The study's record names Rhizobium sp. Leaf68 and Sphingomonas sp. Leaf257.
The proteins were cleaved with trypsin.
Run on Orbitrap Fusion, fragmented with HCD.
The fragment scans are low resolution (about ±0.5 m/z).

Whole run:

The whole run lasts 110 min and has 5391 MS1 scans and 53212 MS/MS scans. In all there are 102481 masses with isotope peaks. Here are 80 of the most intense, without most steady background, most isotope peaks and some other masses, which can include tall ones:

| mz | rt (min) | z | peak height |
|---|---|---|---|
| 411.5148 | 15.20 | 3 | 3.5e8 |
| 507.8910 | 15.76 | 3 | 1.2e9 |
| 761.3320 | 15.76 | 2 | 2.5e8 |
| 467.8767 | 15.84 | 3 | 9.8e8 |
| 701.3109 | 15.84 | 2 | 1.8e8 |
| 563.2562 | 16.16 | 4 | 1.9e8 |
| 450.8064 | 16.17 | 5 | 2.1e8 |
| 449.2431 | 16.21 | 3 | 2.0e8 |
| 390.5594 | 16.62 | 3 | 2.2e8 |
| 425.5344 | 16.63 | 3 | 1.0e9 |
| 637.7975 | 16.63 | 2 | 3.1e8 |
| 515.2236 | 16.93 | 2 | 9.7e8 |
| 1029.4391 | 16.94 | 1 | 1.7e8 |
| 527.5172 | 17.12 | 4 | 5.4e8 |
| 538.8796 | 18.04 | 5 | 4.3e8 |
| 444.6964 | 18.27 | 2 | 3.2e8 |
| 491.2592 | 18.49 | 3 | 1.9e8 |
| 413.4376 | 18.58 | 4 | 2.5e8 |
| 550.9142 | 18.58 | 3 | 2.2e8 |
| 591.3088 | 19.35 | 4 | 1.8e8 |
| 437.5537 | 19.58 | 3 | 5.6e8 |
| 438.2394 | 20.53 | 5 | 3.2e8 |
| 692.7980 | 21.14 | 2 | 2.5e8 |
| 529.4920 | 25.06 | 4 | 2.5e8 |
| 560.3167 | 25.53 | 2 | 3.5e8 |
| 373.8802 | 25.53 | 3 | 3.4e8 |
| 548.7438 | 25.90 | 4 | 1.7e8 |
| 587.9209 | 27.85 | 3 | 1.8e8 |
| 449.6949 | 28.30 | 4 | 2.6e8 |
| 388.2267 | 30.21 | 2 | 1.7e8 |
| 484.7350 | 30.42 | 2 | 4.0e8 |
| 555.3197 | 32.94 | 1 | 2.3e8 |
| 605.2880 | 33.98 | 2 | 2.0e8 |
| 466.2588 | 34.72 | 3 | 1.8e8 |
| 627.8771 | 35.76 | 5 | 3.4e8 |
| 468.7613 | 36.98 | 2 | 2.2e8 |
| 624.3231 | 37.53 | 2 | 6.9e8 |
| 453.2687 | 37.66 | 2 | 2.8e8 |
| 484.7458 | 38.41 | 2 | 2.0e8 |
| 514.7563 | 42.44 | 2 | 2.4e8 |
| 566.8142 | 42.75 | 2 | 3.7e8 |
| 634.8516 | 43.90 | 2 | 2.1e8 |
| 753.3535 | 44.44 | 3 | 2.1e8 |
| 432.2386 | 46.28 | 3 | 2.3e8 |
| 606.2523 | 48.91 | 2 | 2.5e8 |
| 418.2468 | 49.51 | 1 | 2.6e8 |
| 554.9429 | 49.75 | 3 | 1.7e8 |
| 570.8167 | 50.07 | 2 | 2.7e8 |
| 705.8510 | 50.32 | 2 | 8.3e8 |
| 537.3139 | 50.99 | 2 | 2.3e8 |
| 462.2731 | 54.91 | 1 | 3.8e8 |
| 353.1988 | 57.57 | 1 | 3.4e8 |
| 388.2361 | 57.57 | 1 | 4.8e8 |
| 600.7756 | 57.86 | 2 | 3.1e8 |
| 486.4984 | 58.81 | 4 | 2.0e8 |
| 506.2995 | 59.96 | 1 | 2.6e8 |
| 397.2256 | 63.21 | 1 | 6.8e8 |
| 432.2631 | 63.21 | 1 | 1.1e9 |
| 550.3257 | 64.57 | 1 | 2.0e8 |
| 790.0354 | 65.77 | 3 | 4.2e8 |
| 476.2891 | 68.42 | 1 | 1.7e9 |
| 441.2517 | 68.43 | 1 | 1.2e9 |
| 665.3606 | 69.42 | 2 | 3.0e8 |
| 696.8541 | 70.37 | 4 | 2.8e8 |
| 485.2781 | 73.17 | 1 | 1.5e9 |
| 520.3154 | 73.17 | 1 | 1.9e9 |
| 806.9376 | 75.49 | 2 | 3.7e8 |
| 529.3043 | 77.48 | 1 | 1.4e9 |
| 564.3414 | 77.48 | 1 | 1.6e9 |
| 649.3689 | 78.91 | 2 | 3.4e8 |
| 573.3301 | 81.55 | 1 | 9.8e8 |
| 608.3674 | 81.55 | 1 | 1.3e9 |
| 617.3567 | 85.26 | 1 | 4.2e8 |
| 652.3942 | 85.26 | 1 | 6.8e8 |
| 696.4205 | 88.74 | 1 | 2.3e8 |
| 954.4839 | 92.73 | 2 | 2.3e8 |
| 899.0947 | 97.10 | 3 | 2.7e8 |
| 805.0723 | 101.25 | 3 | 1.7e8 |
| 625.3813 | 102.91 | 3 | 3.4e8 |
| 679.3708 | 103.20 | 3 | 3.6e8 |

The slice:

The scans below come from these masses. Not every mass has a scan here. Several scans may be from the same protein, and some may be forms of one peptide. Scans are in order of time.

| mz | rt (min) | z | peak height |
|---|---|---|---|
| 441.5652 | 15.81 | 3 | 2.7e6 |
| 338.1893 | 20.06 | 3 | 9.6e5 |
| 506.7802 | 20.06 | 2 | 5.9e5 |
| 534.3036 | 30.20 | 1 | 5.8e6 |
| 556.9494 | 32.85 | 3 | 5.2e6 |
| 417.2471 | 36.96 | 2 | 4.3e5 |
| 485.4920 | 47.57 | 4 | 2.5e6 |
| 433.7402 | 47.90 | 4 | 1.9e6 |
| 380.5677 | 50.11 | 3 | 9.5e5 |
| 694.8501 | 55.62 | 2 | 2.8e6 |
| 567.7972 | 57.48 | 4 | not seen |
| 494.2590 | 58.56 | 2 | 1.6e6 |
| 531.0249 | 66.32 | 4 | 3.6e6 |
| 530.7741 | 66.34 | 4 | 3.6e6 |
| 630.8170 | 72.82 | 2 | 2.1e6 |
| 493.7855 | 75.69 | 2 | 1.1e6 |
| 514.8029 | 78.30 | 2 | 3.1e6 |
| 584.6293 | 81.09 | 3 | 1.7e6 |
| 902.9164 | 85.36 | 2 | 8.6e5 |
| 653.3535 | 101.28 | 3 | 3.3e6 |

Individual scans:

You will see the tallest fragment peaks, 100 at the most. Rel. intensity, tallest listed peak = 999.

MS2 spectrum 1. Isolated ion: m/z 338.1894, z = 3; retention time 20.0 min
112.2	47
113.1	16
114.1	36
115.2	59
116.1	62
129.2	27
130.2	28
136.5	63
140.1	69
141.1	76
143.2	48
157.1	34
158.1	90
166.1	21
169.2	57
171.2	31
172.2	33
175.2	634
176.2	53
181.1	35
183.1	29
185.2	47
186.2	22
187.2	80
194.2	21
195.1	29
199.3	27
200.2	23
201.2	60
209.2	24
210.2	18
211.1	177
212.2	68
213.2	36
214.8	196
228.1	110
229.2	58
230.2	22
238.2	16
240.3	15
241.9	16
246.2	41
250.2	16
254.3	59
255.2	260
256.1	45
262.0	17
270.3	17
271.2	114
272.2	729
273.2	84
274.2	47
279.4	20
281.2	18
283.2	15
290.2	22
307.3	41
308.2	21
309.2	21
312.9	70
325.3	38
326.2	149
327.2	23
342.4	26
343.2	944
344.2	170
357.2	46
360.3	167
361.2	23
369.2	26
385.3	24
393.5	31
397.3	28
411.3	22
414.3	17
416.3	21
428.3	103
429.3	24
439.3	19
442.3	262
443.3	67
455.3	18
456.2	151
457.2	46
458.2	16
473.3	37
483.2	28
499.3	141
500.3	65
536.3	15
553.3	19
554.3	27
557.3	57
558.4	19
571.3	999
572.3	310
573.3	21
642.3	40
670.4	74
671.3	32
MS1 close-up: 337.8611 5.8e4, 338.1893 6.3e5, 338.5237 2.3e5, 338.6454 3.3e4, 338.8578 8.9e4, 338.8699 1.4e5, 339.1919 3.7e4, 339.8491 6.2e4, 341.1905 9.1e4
Sequence: ARDIDVAPR
Probability: 0.90
Protein: Ribonuclease D (rnd, A0A147J3N0, Sphingomonas sanguinis)
Peak annotations:
mz,ion
175.2,y1
272.2,y2
442.3,y4
557.3,y5
228.1,b2
456.2,b4
571.3,b5
158.1,y1-17
255.2,y2-17
211.1,b2-17
326.2,b3-17 or y3-17
343.2,y3 or b3
443.3,y4 M+1
457.2,b4 M+1
558.4,y5 M+1
572.3,b5 M+1

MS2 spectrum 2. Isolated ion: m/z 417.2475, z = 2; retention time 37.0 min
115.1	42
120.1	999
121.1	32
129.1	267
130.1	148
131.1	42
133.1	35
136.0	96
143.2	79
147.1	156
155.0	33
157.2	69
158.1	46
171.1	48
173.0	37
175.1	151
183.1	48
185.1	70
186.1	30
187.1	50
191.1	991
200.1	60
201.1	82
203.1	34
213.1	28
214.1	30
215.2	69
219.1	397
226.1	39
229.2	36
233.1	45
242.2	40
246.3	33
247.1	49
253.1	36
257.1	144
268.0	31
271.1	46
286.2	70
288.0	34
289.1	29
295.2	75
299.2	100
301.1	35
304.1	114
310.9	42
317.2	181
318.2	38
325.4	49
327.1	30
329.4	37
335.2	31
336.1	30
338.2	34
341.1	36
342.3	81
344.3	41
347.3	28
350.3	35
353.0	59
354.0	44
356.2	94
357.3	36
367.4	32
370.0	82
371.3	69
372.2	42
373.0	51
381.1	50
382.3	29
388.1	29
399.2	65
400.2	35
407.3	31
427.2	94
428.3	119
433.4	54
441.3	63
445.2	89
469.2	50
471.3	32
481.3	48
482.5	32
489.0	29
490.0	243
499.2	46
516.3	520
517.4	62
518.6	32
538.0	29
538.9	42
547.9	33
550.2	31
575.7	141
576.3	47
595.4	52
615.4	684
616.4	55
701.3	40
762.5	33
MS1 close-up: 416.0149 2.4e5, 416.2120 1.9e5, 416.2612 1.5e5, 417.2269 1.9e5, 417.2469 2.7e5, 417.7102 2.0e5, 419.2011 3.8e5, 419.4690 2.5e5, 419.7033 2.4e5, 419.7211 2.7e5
Sequence: AFVAQGLK
Probability: 0.98
Protein: Single-stranded-DNA-specific exonuclease RecJ (recJ, A0ABU5LSK5, Sphingomonas sanguinis)
Peak annotations:
mz,ion
147.1,y1
317.2,y3
445.2,y4
516.3,y5
615.4,y6
762.5,y7
219.1,b2
129.1,y1-18
242.2,y2-18
299.2,y3-18
428.3,y4-17
201.1,b2-18
191.1,a2
120.1,imm(F)
616.4,y6 M+1

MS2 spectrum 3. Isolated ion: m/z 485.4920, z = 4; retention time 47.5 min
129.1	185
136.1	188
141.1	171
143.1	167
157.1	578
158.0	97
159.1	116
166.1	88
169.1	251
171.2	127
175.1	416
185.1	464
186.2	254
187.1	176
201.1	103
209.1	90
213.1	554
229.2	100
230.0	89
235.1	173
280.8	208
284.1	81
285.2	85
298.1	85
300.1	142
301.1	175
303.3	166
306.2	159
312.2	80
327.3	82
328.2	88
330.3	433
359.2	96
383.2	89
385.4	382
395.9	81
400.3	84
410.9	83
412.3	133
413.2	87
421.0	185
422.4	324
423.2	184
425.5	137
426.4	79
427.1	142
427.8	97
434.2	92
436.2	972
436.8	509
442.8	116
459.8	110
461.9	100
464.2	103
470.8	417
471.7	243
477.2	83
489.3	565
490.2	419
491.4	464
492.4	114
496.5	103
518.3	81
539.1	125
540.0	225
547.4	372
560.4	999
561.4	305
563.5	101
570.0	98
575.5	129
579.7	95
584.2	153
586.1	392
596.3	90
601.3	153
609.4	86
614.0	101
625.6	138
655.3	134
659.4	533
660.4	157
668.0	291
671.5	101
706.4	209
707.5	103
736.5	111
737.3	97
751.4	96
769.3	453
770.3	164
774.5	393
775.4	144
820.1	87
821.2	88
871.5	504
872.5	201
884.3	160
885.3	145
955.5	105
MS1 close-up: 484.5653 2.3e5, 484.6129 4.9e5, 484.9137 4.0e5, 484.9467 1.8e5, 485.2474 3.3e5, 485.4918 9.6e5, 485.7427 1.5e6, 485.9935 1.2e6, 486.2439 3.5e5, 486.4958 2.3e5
Sequence: LADPAHYANDPDVAWKR
Probability: 0.99
Protein: Ribonuclease D (rnd, A0A147J3N0, Sphingomonas sanguinis)
Peak annotations:
mz,ion
175.1,y1
489.3,y3
560.4,y4
659.4,y5
774.5,y6
871.5,y7
436.2,y7^2
668.0,y11^2
736.5,y12^2
491.4,y12^3
547.4,y14^3
185.1,b2
300.1,b3
477.2,b9^2
285.2,y2-18
157.1,y1-18 or a2
303.3,y2 or b6^2
136.1,imm(Y)
159.1,imm(W)
561.4,y4 M+1
660.4,y5 M+1
775.4,y6 M+1
872.5,y7 M+1

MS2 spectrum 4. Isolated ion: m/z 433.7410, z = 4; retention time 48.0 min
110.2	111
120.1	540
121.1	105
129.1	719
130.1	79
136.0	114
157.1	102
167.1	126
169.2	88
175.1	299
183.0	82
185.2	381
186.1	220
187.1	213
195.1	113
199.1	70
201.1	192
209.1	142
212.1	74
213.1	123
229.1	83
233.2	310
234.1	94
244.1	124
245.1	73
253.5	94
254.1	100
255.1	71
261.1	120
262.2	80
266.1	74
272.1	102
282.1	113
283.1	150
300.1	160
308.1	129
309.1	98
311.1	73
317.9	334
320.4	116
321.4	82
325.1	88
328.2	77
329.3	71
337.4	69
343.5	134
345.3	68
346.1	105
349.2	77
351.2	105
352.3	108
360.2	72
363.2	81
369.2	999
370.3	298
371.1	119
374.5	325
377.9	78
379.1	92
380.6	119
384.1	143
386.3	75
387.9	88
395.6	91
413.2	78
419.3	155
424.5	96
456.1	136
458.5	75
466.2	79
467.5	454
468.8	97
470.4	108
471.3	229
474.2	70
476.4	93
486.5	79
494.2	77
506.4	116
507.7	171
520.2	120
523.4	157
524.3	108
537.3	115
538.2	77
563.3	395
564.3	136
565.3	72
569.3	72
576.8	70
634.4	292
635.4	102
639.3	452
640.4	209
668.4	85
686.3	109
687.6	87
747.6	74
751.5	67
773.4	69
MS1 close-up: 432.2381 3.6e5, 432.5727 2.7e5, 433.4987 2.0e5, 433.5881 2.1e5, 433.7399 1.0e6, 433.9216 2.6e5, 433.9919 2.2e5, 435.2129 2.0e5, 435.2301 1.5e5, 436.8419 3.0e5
Sequence: IVKDETLADLAGHPPR
Probability: 0.99
Protein: Ribonuclease D (rnd, A0A147J3N0, Sphingomonas sanguinis)
Peak annotations:
mz,ion
175.1,y1
272.1,y2
369.2,y3
506.4,y4
563.3,y5
634.4,y6
317.9,y6^2
747.6,y7
374.5,y7^2
467.5,y9^2
213.1,b2
686.3,b6
185.2,a2
110.2,imm(H)
370.3,y3 M+1
564.3,y5 M+1
635.4,y6 M+1

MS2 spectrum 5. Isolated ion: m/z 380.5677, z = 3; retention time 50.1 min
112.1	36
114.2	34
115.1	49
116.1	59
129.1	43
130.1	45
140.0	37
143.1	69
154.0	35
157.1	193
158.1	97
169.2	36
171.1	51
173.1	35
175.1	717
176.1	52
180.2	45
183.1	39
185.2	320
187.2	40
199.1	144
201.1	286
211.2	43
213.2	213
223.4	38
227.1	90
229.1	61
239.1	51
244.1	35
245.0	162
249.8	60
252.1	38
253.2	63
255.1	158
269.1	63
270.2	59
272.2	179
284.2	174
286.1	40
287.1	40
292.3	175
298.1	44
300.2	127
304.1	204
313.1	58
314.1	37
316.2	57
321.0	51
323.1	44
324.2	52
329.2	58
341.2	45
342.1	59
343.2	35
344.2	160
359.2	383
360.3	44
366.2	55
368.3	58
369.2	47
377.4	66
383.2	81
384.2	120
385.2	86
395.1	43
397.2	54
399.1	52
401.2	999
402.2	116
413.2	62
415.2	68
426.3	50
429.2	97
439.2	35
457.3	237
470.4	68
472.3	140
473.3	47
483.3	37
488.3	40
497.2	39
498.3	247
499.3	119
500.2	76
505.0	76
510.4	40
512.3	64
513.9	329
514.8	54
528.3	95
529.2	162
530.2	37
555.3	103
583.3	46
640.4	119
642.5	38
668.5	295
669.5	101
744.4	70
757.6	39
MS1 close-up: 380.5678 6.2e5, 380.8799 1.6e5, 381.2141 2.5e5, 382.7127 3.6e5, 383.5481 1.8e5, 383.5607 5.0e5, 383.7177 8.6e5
Sequence: LLRDLGLSPR
Probability: 0.99
Protein: Single-stranded-DNA-specific exonuclease RecJ (recJ, A0ABU5LSK5, Sphingomonas sanguinis)
Peak annotations:
mz,ion
175.1,y1
272.2,y2
359.2,y3
472.3,y4
529.2,y5
642.5,y6
457.3,y8^2
513.9,y9^2
227.1,b2
383.2,b3
498.3,b4
668.5,b6
157.1,y1-18
341.2,y3-18
199.1,a2
360.3,y3 M+1
473.3,y4 M+1
530.2,y5 M+1
669.5,b6 M+1

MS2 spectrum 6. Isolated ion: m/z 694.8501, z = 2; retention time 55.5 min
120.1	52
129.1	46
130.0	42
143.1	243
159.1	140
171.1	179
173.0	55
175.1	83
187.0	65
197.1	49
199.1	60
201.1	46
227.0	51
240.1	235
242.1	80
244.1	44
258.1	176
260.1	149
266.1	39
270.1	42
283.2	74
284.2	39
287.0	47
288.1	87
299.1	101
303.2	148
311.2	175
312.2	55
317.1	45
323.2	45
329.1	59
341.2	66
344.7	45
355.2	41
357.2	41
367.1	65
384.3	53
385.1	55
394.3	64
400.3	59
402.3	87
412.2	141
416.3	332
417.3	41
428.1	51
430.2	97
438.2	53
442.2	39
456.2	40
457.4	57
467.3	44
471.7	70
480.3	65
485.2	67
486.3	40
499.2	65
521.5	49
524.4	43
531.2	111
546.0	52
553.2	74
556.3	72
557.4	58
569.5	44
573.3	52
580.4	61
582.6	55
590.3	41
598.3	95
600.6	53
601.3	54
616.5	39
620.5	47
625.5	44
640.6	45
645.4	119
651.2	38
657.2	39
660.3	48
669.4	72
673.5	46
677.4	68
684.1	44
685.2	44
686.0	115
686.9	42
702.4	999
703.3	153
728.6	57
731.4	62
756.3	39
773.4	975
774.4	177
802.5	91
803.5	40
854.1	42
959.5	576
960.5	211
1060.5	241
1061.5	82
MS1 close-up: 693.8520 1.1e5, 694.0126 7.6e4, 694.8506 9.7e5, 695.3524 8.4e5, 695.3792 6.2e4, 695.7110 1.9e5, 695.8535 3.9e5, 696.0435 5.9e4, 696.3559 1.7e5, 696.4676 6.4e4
Sequence: GLSATWAGNDIGAR
Probability: 0.99
Protein: Ribonuclease D (rnd, A0A147J3N0, Sphingomonas sanguinis)
Peak annotations:
mz,ion
175.1,y1
303.2,y3
416.3,y4
531.2,y5
645.4,y6
702.4,y7
773.4,y8
959.5,y9
1060.5,y10
171.1,b2
258.1,b3
329.1,b4
430.2,b5
616.5,b6
240.1,b3-18
311.2,b4-18
412.2,b5-18
598.3,b6-18
669.4,b7-18
143.1,a2
402.3,a5
686.0,parent-18^2
159.1,imm(W)
417.3,y4 M+1
703.3,y7 M+1
774.4,y8 M+1
960.5,y9 M+1
1061.5,y10 M+1

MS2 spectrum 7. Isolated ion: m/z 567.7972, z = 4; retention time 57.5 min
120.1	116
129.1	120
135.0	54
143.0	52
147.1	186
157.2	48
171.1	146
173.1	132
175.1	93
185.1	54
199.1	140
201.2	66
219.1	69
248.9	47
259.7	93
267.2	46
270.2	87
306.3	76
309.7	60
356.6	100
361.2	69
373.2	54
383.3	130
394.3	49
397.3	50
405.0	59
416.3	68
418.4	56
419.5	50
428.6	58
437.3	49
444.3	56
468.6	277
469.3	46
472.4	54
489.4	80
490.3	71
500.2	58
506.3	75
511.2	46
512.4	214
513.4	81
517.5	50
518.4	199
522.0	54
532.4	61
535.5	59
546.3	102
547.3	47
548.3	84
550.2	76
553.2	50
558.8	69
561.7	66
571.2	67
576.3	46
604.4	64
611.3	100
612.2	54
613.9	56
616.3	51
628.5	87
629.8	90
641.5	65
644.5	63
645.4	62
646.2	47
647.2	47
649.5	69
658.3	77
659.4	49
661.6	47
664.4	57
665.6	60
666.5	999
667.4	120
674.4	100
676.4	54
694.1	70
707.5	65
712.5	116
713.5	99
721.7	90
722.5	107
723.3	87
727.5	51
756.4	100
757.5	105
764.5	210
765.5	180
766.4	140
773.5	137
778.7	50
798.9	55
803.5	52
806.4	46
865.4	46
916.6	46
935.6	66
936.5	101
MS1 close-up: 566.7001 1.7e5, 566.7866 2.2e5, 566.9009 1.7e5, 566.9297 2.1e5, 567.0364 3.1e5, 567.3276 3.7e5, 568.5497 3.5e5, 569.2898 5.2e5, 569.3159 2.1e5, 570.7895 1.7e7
Sequence: EHGLLIAGGGHAMAAGLTVEAHR
Probability: 0.98
Protein: Single-stranded-DNA-specific exonuclease RecJ (recJ, A0ABU5LSK5, Sphingomonas sanguinis)
Peak annotations:
mz,ion
175.1,y1
383.3,y3
512.4,y4
611.3,y5
712.5,y6
267.2,b2
437.3,b4
722.5,b16^2
936.5,y9-17
773.5,b8-18
548.3,b12-18^2
513.4,y4 M+1
612.2,y5 M+1

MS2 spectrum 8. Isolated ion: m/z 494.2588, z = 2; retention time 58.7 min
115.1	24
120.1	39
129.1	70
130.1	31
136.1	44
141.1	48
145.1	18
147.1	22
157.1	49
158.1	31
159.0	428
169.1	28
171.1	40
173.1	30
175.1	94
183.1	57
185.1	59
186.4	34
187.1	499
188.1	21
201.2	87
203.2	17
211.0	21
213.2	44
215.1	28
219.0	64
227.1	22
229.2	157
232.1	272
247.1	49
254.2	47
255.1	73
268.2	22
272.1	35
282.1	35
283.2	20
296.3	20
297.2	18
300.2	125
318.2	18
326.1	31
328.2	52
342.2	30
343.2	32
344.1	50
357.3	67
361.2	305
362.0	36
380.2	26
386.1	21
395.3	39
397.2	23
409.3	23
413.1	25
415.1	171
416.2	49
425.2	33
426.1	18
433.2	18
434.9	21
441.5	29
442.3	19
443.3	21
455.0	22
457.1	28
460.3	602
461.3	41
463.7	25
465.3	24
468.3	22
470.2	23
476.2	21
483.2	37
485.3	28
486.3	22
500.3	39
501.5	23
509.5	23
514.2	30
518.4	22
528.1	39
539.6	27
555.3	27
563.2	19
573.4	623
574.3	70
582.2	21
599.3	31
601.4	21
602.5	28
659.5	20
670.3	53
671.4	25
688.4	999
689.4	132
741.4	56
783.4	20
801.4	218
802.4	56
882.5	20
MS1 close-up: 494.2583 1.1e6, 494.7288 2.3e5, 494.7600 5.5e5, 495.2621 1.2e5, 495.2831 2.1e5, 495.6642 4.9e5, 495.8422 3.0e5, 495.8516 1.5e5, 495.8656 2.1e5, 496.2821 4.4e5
Sequence: DALDLVEGR
Probability: 0.99
Protein: Ribonuclease D (rnd, A0A147J3N0, Sphingomonas sanguinis)
Peak annotations:
mz,ion
175.1,y1
232.1,y2
361.2,y3
460.3,y4
573.4,y5
688.4,y6
801.4,y7
187.1,b2
300.2,b3
415.1,b4
157.1,y1-18
215.1,y2-17
343.2,y3-18
344.1,y3-17
443.3,y4-17
555.3,y5-18
670.3,y6-18
783.4,y7-18
169.1,b2-18
282.1,b3-18
397.2,b4-18
159.0,a2
362.0,y3 M+1
416.2,b4 M+1
461.3,y4 M+1
574.3,y5 M+1
689.4,y6 M+1
802.4,y7 M+1

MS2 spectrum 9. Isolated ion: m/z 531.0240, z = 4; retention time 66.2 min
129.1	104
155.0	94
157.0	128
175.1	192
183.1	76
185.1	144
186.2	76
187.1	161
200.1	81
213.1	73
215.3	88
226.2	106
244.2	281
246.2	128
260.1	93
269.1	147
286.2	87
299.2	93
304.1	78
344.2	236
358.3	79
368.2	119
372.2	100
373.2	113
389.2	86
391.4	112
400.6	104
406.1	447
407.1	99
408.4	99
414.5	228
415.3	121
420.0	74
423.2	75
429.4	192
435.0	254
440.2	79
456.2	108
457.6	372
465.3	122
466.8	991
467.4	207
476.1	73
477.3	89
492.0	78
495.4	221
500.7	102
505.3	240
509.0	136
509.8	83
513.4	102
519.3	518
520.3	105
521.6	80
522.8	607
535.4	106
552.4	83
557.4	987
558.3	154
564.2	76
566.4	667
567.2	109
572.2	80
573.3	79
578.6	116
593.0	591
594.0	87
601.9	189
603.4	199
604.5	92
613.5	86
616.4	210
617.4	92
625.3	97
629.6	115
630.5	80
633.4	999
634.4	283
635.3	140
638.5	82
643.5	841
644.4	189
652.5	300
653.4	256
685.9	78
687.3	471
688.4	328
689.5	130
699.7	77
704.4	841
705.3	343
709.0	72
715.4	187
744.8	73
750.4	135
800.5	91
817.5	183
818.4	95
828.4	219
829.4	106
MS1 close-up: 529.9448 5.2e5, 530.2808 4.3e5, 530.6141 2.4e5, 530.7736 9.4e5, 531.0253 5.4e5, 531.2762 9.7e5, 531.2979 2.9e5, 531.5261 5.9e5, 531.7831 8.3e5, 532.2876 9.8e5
Sequence: MHVHPLITDSATLANLC(+57.02)AR isolated at M+1
Probability: 0.99
Protein: Ribonuclease D (rnd, A0A147J3N0, Sphingomonas sanguinis)
Peak annotations:
mz,ion
175.1,y1
246.2,y2
406.1,y3
519.3,y4
633.4,y5
704.4,y6
817.5,y7
495.4,y9^2
269.1,b2
368.2,b3
505.3,b4
715.4,b6
358.3,b6^2
828.4,b7
465.3,b8^2
522.8,b9^2
566.4,b10^2
601.9,b11^2
652.5,b12^2
709.0,b13^2
389.2,y3-17
557.4,b10-18^2
593.0,b11-18^2
800.5,y7-17 or a7
407.1,y3 M+1
520.3,y4 M+1
634.4,y5 M+1
705.3,y6 M+1
818.4,y7 M+1
829.4,b7 M+1

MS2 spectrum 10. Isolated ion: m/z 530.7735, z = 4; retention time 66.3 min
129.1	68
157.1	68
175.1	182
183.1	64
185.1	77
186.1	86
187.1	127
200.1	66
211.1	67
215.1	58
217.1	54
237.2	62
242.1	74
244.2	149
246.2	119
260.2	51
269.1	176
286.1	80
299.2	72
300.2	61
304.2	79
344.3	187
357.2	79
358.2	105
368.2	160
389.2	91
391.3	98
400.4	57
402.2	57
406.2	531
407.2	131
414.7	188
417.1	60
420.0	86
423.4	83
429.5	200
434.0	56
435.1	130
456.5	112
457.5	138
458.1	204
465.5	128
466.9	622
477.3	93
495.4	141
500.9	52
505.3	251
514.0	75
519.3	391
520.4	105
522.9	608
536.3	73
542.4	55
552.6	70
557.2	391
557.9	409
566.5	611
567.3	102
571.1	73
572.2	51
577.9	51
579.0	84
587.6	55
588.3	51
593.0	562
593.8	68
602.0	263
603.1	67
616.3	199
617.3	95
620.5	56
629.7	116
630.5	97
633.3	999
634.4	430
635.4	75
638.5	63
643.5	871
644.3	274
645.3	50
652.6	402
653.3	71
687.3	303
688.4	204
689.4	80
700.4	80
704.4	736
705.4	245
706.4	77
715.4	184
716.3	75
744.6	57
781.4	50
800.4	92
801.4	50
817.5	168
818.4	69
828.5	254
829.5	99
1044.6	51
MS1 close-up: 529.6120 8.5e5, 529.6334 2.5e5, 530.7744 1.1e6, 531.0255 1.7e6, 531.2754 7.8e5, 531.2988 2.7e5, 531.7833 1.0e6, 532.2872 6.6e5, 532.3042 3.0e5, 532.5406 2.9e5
Sequence: MHVHPLITDSATLANLC(+57.02)AR
Probability: 0.99
Protein: Ribonuclease D (rnd, A0A147J3N0, Sphingomonas sanguinis)
Peak annotations:
mz,ion
175.1,y1
246.2,y2
406.2,y3
519.3,y4
260.2,y4^2
633.3,y5
704.4,y6
817.5,y7
495.4,y9^2
269.1,b2
368.2,b3
505.3,b4
715.4,b6
358.2,b6^2
828.5,b7
414.7,b7^2
465.5,b8^2
1044.6,b9
522.9,b9^2
566.5,b10^2
602.0,b11^2
652.6,b12^2
157.1,y1-18
389.2,y3-17
616.3,y5-17
593.0,b11-18^2
687.3,y6-17 or a6
407.2,y3 M+1
520.4,y4 M+1
617.3,y5-17 M+1
634.4,y5 M+1
705.4,y6 M+1
716.3,b6 M+1
818.4,y7 M+1
829.5,b7 M+1

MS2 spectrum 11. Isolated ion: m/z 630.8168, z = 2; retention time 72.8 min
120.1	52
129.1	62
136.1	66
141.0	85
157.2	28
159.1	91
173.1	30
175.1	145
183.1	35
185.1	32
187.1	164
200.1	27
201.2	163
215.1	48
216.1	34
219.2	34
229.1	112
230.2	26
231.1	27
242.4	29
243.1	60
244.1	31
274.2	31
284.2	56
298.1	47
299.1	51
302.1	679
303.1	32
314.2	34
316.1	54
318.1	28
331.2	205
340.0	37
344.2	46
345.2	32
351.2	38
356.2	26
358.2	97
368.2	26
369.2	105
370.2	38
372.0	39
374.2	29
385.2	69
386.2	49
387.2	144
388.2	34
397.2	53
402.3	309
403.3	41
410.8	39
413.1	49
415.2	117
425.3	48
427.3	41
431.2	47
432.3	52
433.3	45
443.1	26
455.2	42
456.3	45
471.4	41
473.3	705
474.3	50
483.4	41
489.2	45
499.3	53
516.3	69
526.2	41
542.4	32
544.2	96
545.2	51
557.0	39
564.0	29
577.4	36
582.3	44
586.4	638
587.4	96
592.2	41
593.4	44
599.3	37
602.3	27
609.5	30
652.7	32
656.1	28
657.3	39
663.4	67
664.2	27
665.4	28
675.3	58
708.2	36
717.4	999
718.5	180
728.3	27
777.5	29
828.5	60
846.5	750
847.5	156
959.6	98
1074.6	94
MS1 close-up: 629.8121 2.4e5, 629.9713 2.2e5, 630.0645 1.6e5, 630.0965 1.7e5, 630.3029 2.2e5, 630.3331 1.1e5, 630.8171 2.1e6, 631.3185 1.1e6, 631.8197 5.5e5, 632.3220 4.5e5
Sequence: ADDLEMLAAGVR
Probability: 0.99
Protein: Ribonuclease D (rnd, A0A147J3N0, Sphingomonas sanguinis)
Peak annotations:
mz,ion
175.1,y1
331.2,y3
402.3,y4
473.3,y5
586.4,y6
717.4,y7
846.5,y8
959.6,y9
1074.6,y10
187.1,b2
302.1,b3
415.2,b4
544.2,b5
675.3,b6
314.2,y3-17
385.2,y4-17
456.3,y5-17
828.5,y8-18
284.2,b3-18
397.2,b4-18
526.2,b5-18
657.3,b6-18
159.1,a2
387.2,a4
516.3,a5
403.3,y4 M+1
474.3,y5 M+1
587.4,y6 M+1
718.5,y7 M+1
847.5,y8 M+1

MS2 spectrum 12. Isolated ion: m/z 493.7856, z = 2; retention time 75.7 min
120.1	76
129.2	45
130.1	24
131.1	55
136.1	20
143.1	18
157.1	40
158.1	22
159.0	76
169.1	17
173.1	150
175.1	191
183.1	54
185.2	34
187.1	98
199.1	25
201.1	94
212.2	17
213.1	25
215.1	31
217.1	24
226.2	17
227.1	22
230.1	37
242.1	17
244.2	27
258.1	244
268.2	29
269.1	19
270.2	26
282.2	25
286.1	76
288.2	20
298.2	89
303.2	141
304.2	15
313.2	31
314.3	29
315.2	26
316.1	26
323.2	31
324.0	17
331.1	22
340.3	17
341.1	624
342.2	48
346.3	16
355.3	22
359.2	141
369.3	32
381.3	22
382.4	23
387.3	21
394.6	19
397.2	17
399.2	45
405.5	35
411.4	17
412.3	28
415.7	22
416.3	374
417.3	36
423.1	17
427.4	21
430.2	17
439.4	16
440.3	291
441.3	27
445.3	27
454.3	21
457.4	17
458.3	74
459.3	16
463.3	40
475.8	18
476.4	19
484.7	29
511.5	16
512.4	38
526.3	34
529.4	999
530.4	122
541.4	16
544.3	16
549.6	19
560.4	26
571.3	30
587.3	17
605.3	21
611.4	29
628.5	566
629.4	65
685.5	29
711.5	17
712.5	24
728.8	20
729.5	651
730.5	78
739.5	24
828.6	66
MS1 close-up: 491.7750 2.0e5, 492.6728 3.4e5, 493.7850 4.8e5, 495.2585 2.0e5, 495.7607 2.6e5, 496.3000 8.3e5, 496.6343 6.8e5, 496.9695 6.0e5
Sequence: EGATVVLAAR
Probability: 0.90
Peak annotations:
mz,ion
175.1,y1
529.4,y5
628.5,y6
729.5,y7
187.1,b2
258.1,b3
359.2,b4
458.3,b5
157.1,y1-18
412.3,y4-18
512.4,y5-17
611.4,y6-17
712.5,y7-17
341.1,b4-18
440.3,b5-18
230.1,a3
441.3,b5-18 M+1
459.3,b5 M+1
530.4,y5 M+1
629.4,y6 M+1
730.5,y7 M+1

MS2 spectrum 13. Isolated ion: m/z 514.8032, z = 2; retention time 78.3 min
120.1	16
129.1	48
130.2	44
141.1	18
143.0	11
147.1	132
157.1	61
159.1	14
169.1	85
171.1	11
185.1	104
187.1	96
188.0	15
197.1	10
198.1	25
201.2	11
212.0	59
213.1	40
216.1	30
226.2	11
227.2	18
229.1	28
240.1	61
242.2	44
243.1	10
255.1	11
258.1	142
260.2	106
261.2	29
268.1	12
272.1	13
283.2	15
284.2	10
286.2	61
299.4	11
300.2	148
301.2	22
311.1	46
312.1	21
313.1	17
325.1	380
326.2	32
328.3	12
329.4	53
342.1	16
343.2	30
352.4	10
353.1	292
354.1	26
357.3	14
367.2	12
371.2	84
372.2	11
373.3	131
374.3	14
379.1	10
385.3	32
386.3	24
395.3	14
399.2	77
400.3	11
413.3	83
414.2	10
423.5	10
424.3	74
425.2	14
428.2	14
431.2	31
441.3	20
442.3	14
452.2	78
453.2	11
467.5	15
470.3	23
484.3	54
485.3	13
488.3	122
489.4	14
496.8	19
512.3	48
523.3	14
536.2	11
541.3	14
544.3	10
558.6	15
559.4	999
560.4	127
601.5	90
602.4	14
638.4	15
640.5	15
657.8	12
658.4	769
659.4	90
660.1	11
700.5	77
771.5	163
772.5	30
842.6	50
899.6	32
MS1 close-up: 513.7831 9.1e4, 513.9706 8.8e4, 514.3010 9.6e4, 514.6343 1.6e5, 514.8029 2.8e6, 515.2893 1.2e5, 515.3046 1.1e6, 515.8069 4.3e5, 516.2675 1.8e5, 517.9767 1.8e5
Sequence: EGALVADLLK
Probability: 0.99
Protein: Ribonuclease D (rnd, A0A147J3N0, Sphingomonas sanguinis)
Peak annotations:
mz,ion
147.1,y1
260.2,y2
373.3,y3
488.3,y4
559.4,y5
658.4,y6
771.5,y7
842.6,y8
899.6,y9
187.1,b2
258.1,b3
371.2,b4
129.1,y1-18
242.2,y2-18
169.1,b2-18
240.1,b3-18
353.1,b4-18
452.2,b5-18
343.2,a4
354.1,b4-18 M+1
372.2,b4 M+1
374.3,y3 M+1
453.2,b5-18 M+1
489.4,y4 M+1
560.4,y5 M+1
659.4,y6 M+1
772.5,y7 M+1

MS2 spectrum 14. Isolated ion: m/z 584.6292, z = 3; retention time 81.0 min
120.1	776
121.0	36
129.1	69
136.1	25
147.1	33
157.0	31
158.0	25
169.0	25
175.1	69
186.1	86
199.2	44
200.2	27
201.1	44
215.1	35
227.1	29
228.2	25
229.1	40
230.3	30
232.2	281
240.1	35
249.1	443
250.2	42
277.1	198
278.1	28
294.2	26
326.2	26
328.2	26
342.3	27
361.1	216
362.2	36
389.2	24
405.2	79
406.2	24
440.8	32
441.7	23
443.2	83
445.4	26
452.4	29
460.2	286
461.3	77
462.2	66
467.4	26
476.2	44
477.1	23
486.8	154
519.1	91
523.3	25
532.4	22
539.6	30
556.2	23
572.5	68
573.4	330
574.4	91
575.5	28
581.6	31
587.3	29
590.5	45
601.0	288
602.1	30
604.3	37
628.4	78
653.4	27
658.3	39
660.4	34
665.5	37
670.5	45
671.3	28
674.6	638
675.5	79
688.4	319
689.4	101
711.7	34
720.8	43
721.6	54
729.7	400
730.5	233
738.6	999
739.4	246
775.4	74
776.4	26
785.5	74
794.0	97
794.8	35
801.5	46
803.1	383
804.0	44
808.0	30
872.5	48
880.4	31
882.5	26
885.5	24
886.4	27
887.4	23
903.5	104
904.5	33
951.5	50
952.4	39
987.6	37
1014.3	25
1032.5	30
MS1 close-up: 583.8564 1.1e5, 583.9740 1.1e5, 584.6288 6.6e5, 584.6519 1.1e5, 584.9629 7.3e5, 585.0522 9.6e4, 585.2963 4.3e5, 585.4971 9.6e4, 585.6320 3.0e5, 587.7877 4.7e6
Compared with scan 8, this peptide measures about 764.36 Da heavier. Recurring here: scan 8's y1, y2, y3, y4, y5, y6 and y7. Moved by the same mass: that scan's b2 to 951.5 (b8 here).
Sequence: FEQFGRDALDLVEGR
Probability: 0.99
Protein: Ribonuclease D (rnd, A0A147J3N0, Sphingomonas sanguinis)
Peak annotations:
mz,ion
175.1,y1
232.2,y2
361.1,y3
460.2,y4
573.4,y5
688.4,y6
801.5,y7
872.5,y8
987.6,y9
601.0,y11^2
674.6,y12^2
738.6,y13^2
803.1,y14^2
277.1,b2
405.2,b3
880.4,b7
951.5,b8
443.2,y4-17
794.0,y14-18^2
249.1,a2
120.1,imm(F)
362.2,y3 M+1
406.2,b3 M+1
461.3,y4 M+1
574.4,y5 M+1
689.4,y6 M+1

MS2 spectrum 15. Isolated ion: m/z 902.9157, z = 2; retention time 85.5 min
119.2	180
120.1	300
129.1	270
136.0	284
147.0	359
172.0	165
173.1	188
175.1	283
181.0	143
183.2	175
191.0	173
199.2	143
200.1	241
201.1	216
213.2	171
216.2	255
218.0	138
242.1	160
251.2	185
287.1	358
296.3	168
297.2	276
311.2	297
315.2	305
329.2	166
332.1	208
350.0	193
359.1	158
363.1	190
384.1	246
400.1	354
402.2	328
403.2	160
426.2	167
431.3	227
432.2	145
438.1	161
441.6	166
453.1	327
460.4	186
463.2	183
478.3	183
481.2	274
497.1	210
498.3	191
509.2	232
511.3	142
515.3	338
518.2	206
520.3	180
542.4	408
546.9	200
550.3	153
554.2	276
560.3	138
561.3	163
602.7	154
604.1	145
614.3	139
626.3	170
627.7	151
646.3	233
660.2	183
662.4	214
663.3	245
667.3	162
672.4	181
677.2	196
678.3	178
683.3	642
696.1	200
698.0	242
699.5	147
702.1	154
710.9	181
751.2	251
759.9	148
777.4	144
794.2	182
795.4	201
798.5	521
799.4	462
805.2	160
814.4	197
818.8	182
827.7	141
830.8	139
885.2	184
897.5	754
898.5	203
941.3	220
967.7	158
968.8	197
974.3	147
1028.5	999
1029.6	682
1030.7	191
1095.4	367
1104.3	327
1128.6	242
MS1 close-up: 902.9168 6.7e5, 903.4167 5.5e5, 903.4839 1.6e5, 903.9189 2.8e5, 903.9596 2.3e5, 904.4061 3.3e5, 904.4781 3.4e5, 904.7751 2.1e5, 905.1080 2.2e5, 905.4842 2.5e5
Sequence: LSQADYVMVDTEFMR
Probability: 0.99
Protein: Ribonuclease D (rnd, A0A147J3N0, Sphingomonas sanguinis)
Peak annotations:
mz,ion
175.1,y1
453.1,y3
683.3,y5
798.5,y6
897.5,y7
1028.5,y8
329.2,b3
400.1,b4
515.3,b5
777.4,b7
183.2,b2-18
311.2,b3-18
173.1,a2
120.1,imm(F)
136.0,imm(Y)
898.5,y7 M+1
1029.6,y8 M+1

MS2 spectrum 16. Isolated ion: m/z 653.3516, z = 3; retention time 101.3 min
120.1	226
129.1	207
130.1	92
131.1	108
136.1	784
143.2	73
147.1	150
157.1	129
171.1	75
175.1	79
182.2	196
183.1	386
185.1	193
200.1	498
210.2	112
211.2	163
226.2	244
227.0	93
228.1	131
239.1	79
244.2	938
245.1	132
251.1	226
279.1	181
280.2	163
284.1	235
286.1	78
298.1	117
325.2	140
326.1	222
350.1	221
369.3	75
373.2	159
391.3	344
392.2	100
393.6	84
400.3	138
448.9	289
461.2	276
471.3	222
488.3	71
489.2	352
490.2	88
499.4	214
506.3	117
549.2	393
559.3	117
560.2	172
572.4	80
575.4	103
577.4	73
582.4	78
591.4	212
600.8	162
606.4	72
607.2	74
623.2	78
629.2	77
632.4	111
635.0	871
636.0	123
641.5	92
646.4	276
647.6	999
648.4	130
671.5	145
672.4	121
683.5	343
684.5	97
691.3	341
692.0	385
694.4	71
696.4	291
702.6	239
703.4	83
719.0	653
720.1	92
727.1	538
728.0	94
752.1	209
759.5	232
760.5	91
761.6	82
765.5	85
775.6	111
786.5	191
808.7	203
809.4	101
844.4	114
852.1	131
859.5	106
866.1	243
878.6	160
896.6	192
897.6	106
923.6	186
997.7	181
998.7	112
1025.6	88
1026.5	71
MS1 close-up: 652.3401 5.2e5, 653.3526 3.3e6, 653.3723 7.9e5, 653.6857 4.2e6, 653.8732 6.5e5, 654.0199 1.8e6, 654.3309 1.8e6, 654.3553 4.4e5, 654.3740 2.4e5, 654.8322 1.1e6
Sequence: QVDYAIGDVTHLAAIFPK
Probability: 0.99
Protein: Ribonuclease D (rnd, A0A147J3N0, Sphingomonas sanguinis)
Peak annotations:
mz,ion
147.1,y1
244.2,y2
391.3,y3
575.4,y5
646.4,y6
759.5,y7
896.6,y8
997.7,y9
499.4,y9^2
549.2,y10^2
606.4,y11^2
635.0,y12^2
691.3,y13^2
727.1,y14^2
808.7,y15^2
866.1,y16^2
228.1,b2
506.3,b4
577.4,b5
129.1,y1-18
226.2,y2-18
878.6,y8-18
210.2,b2-18
211.2,b2-17
325.2,b3-18
326.1,b3-17
488.3,b4-18
489.2,b4-17
559.3,b5-18
560.2,b5-17
844.4,b8-18
683.5,b13-18^2
719.0,b14-18^2
200.1,a2
647.6,parent-18^3
120.1,imm(F)
136.1,imm(Y)
392.2,y3 M+1
490.2,b4-17 M+1
760.5,y7 M+1
897.6,y8 M+1
998.7,y9 M+1

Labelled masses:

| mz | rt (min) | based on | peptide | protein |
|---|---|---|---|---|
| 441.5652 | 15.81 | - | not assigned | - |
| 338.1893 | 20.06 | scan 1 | ARDIDVAPR | rnd |
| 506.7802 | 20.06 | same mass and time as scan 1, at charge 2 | ARDIDVAPR | rnd |
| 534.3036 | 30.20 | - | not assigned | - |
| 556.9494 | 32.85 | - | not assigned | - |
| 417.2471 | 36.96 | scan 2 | AFVAQGLK | recJ |
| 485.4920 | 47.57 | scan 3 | LADPAHYANDPDVAWKR | rnd |
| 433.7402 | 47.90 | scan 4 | IVKDETLADLAGHPPR | rnd |
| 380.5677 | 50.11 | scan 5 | LLRDLGLSPR | recJ |
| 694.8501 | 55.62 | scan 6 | GLSATWAGNDIGAR | rnd |
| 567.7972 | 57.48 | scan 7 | EHGLLIAGGGHAMAAGLTVEAHR | recJ |
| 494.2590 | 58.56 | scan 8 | DALDLVEGR | rnd |
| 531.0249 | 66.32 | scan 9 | MHVHPLITDSATLANLC(+57.02)AR isolated at M+1 | rnd |
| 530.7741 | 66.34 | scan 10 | MHVHPLITDSATLANLC(+57.02)AR | rnd |
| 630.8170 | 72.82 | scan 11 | ADDLEMLAAGVR | rnd |
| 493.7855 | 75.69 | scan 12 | EGATVVLAAR | - |
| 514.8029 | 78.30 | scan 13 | EGALVADLLK | rnd |
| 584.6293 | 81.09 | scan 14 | FEQFGRDALDLVEGR | rnd |
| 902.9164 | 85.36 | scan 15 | LSQADYVMVDTEFMR | rnd |
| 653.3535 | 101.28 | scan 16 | QVDYAIGDVTHLAAIFPK | rnd |

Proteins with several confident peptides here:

- Scans 1, 3, 4, 6, 8, 9, 10, 11, 13, 14, 15 and 16: 11 peptides of Ribonuclease D (rnd, A0A147J3N0, Sphingomonas sanguinis). These scans cover residues 1-34, 151-168, 189-205, 240-255, 265-278, 307-316, 323-331, 336-347 and 358-372 of its 392 residues.
- Scans 2, 5 and 7: 3 peptides of Single-stranded-DNA-specific exonuclease RecJ (recJ, A0ABU5LSK5, Sphingomonas sanguinis). These scans cover residues 107-116, 258-265 and 420-442 of its 584 residues.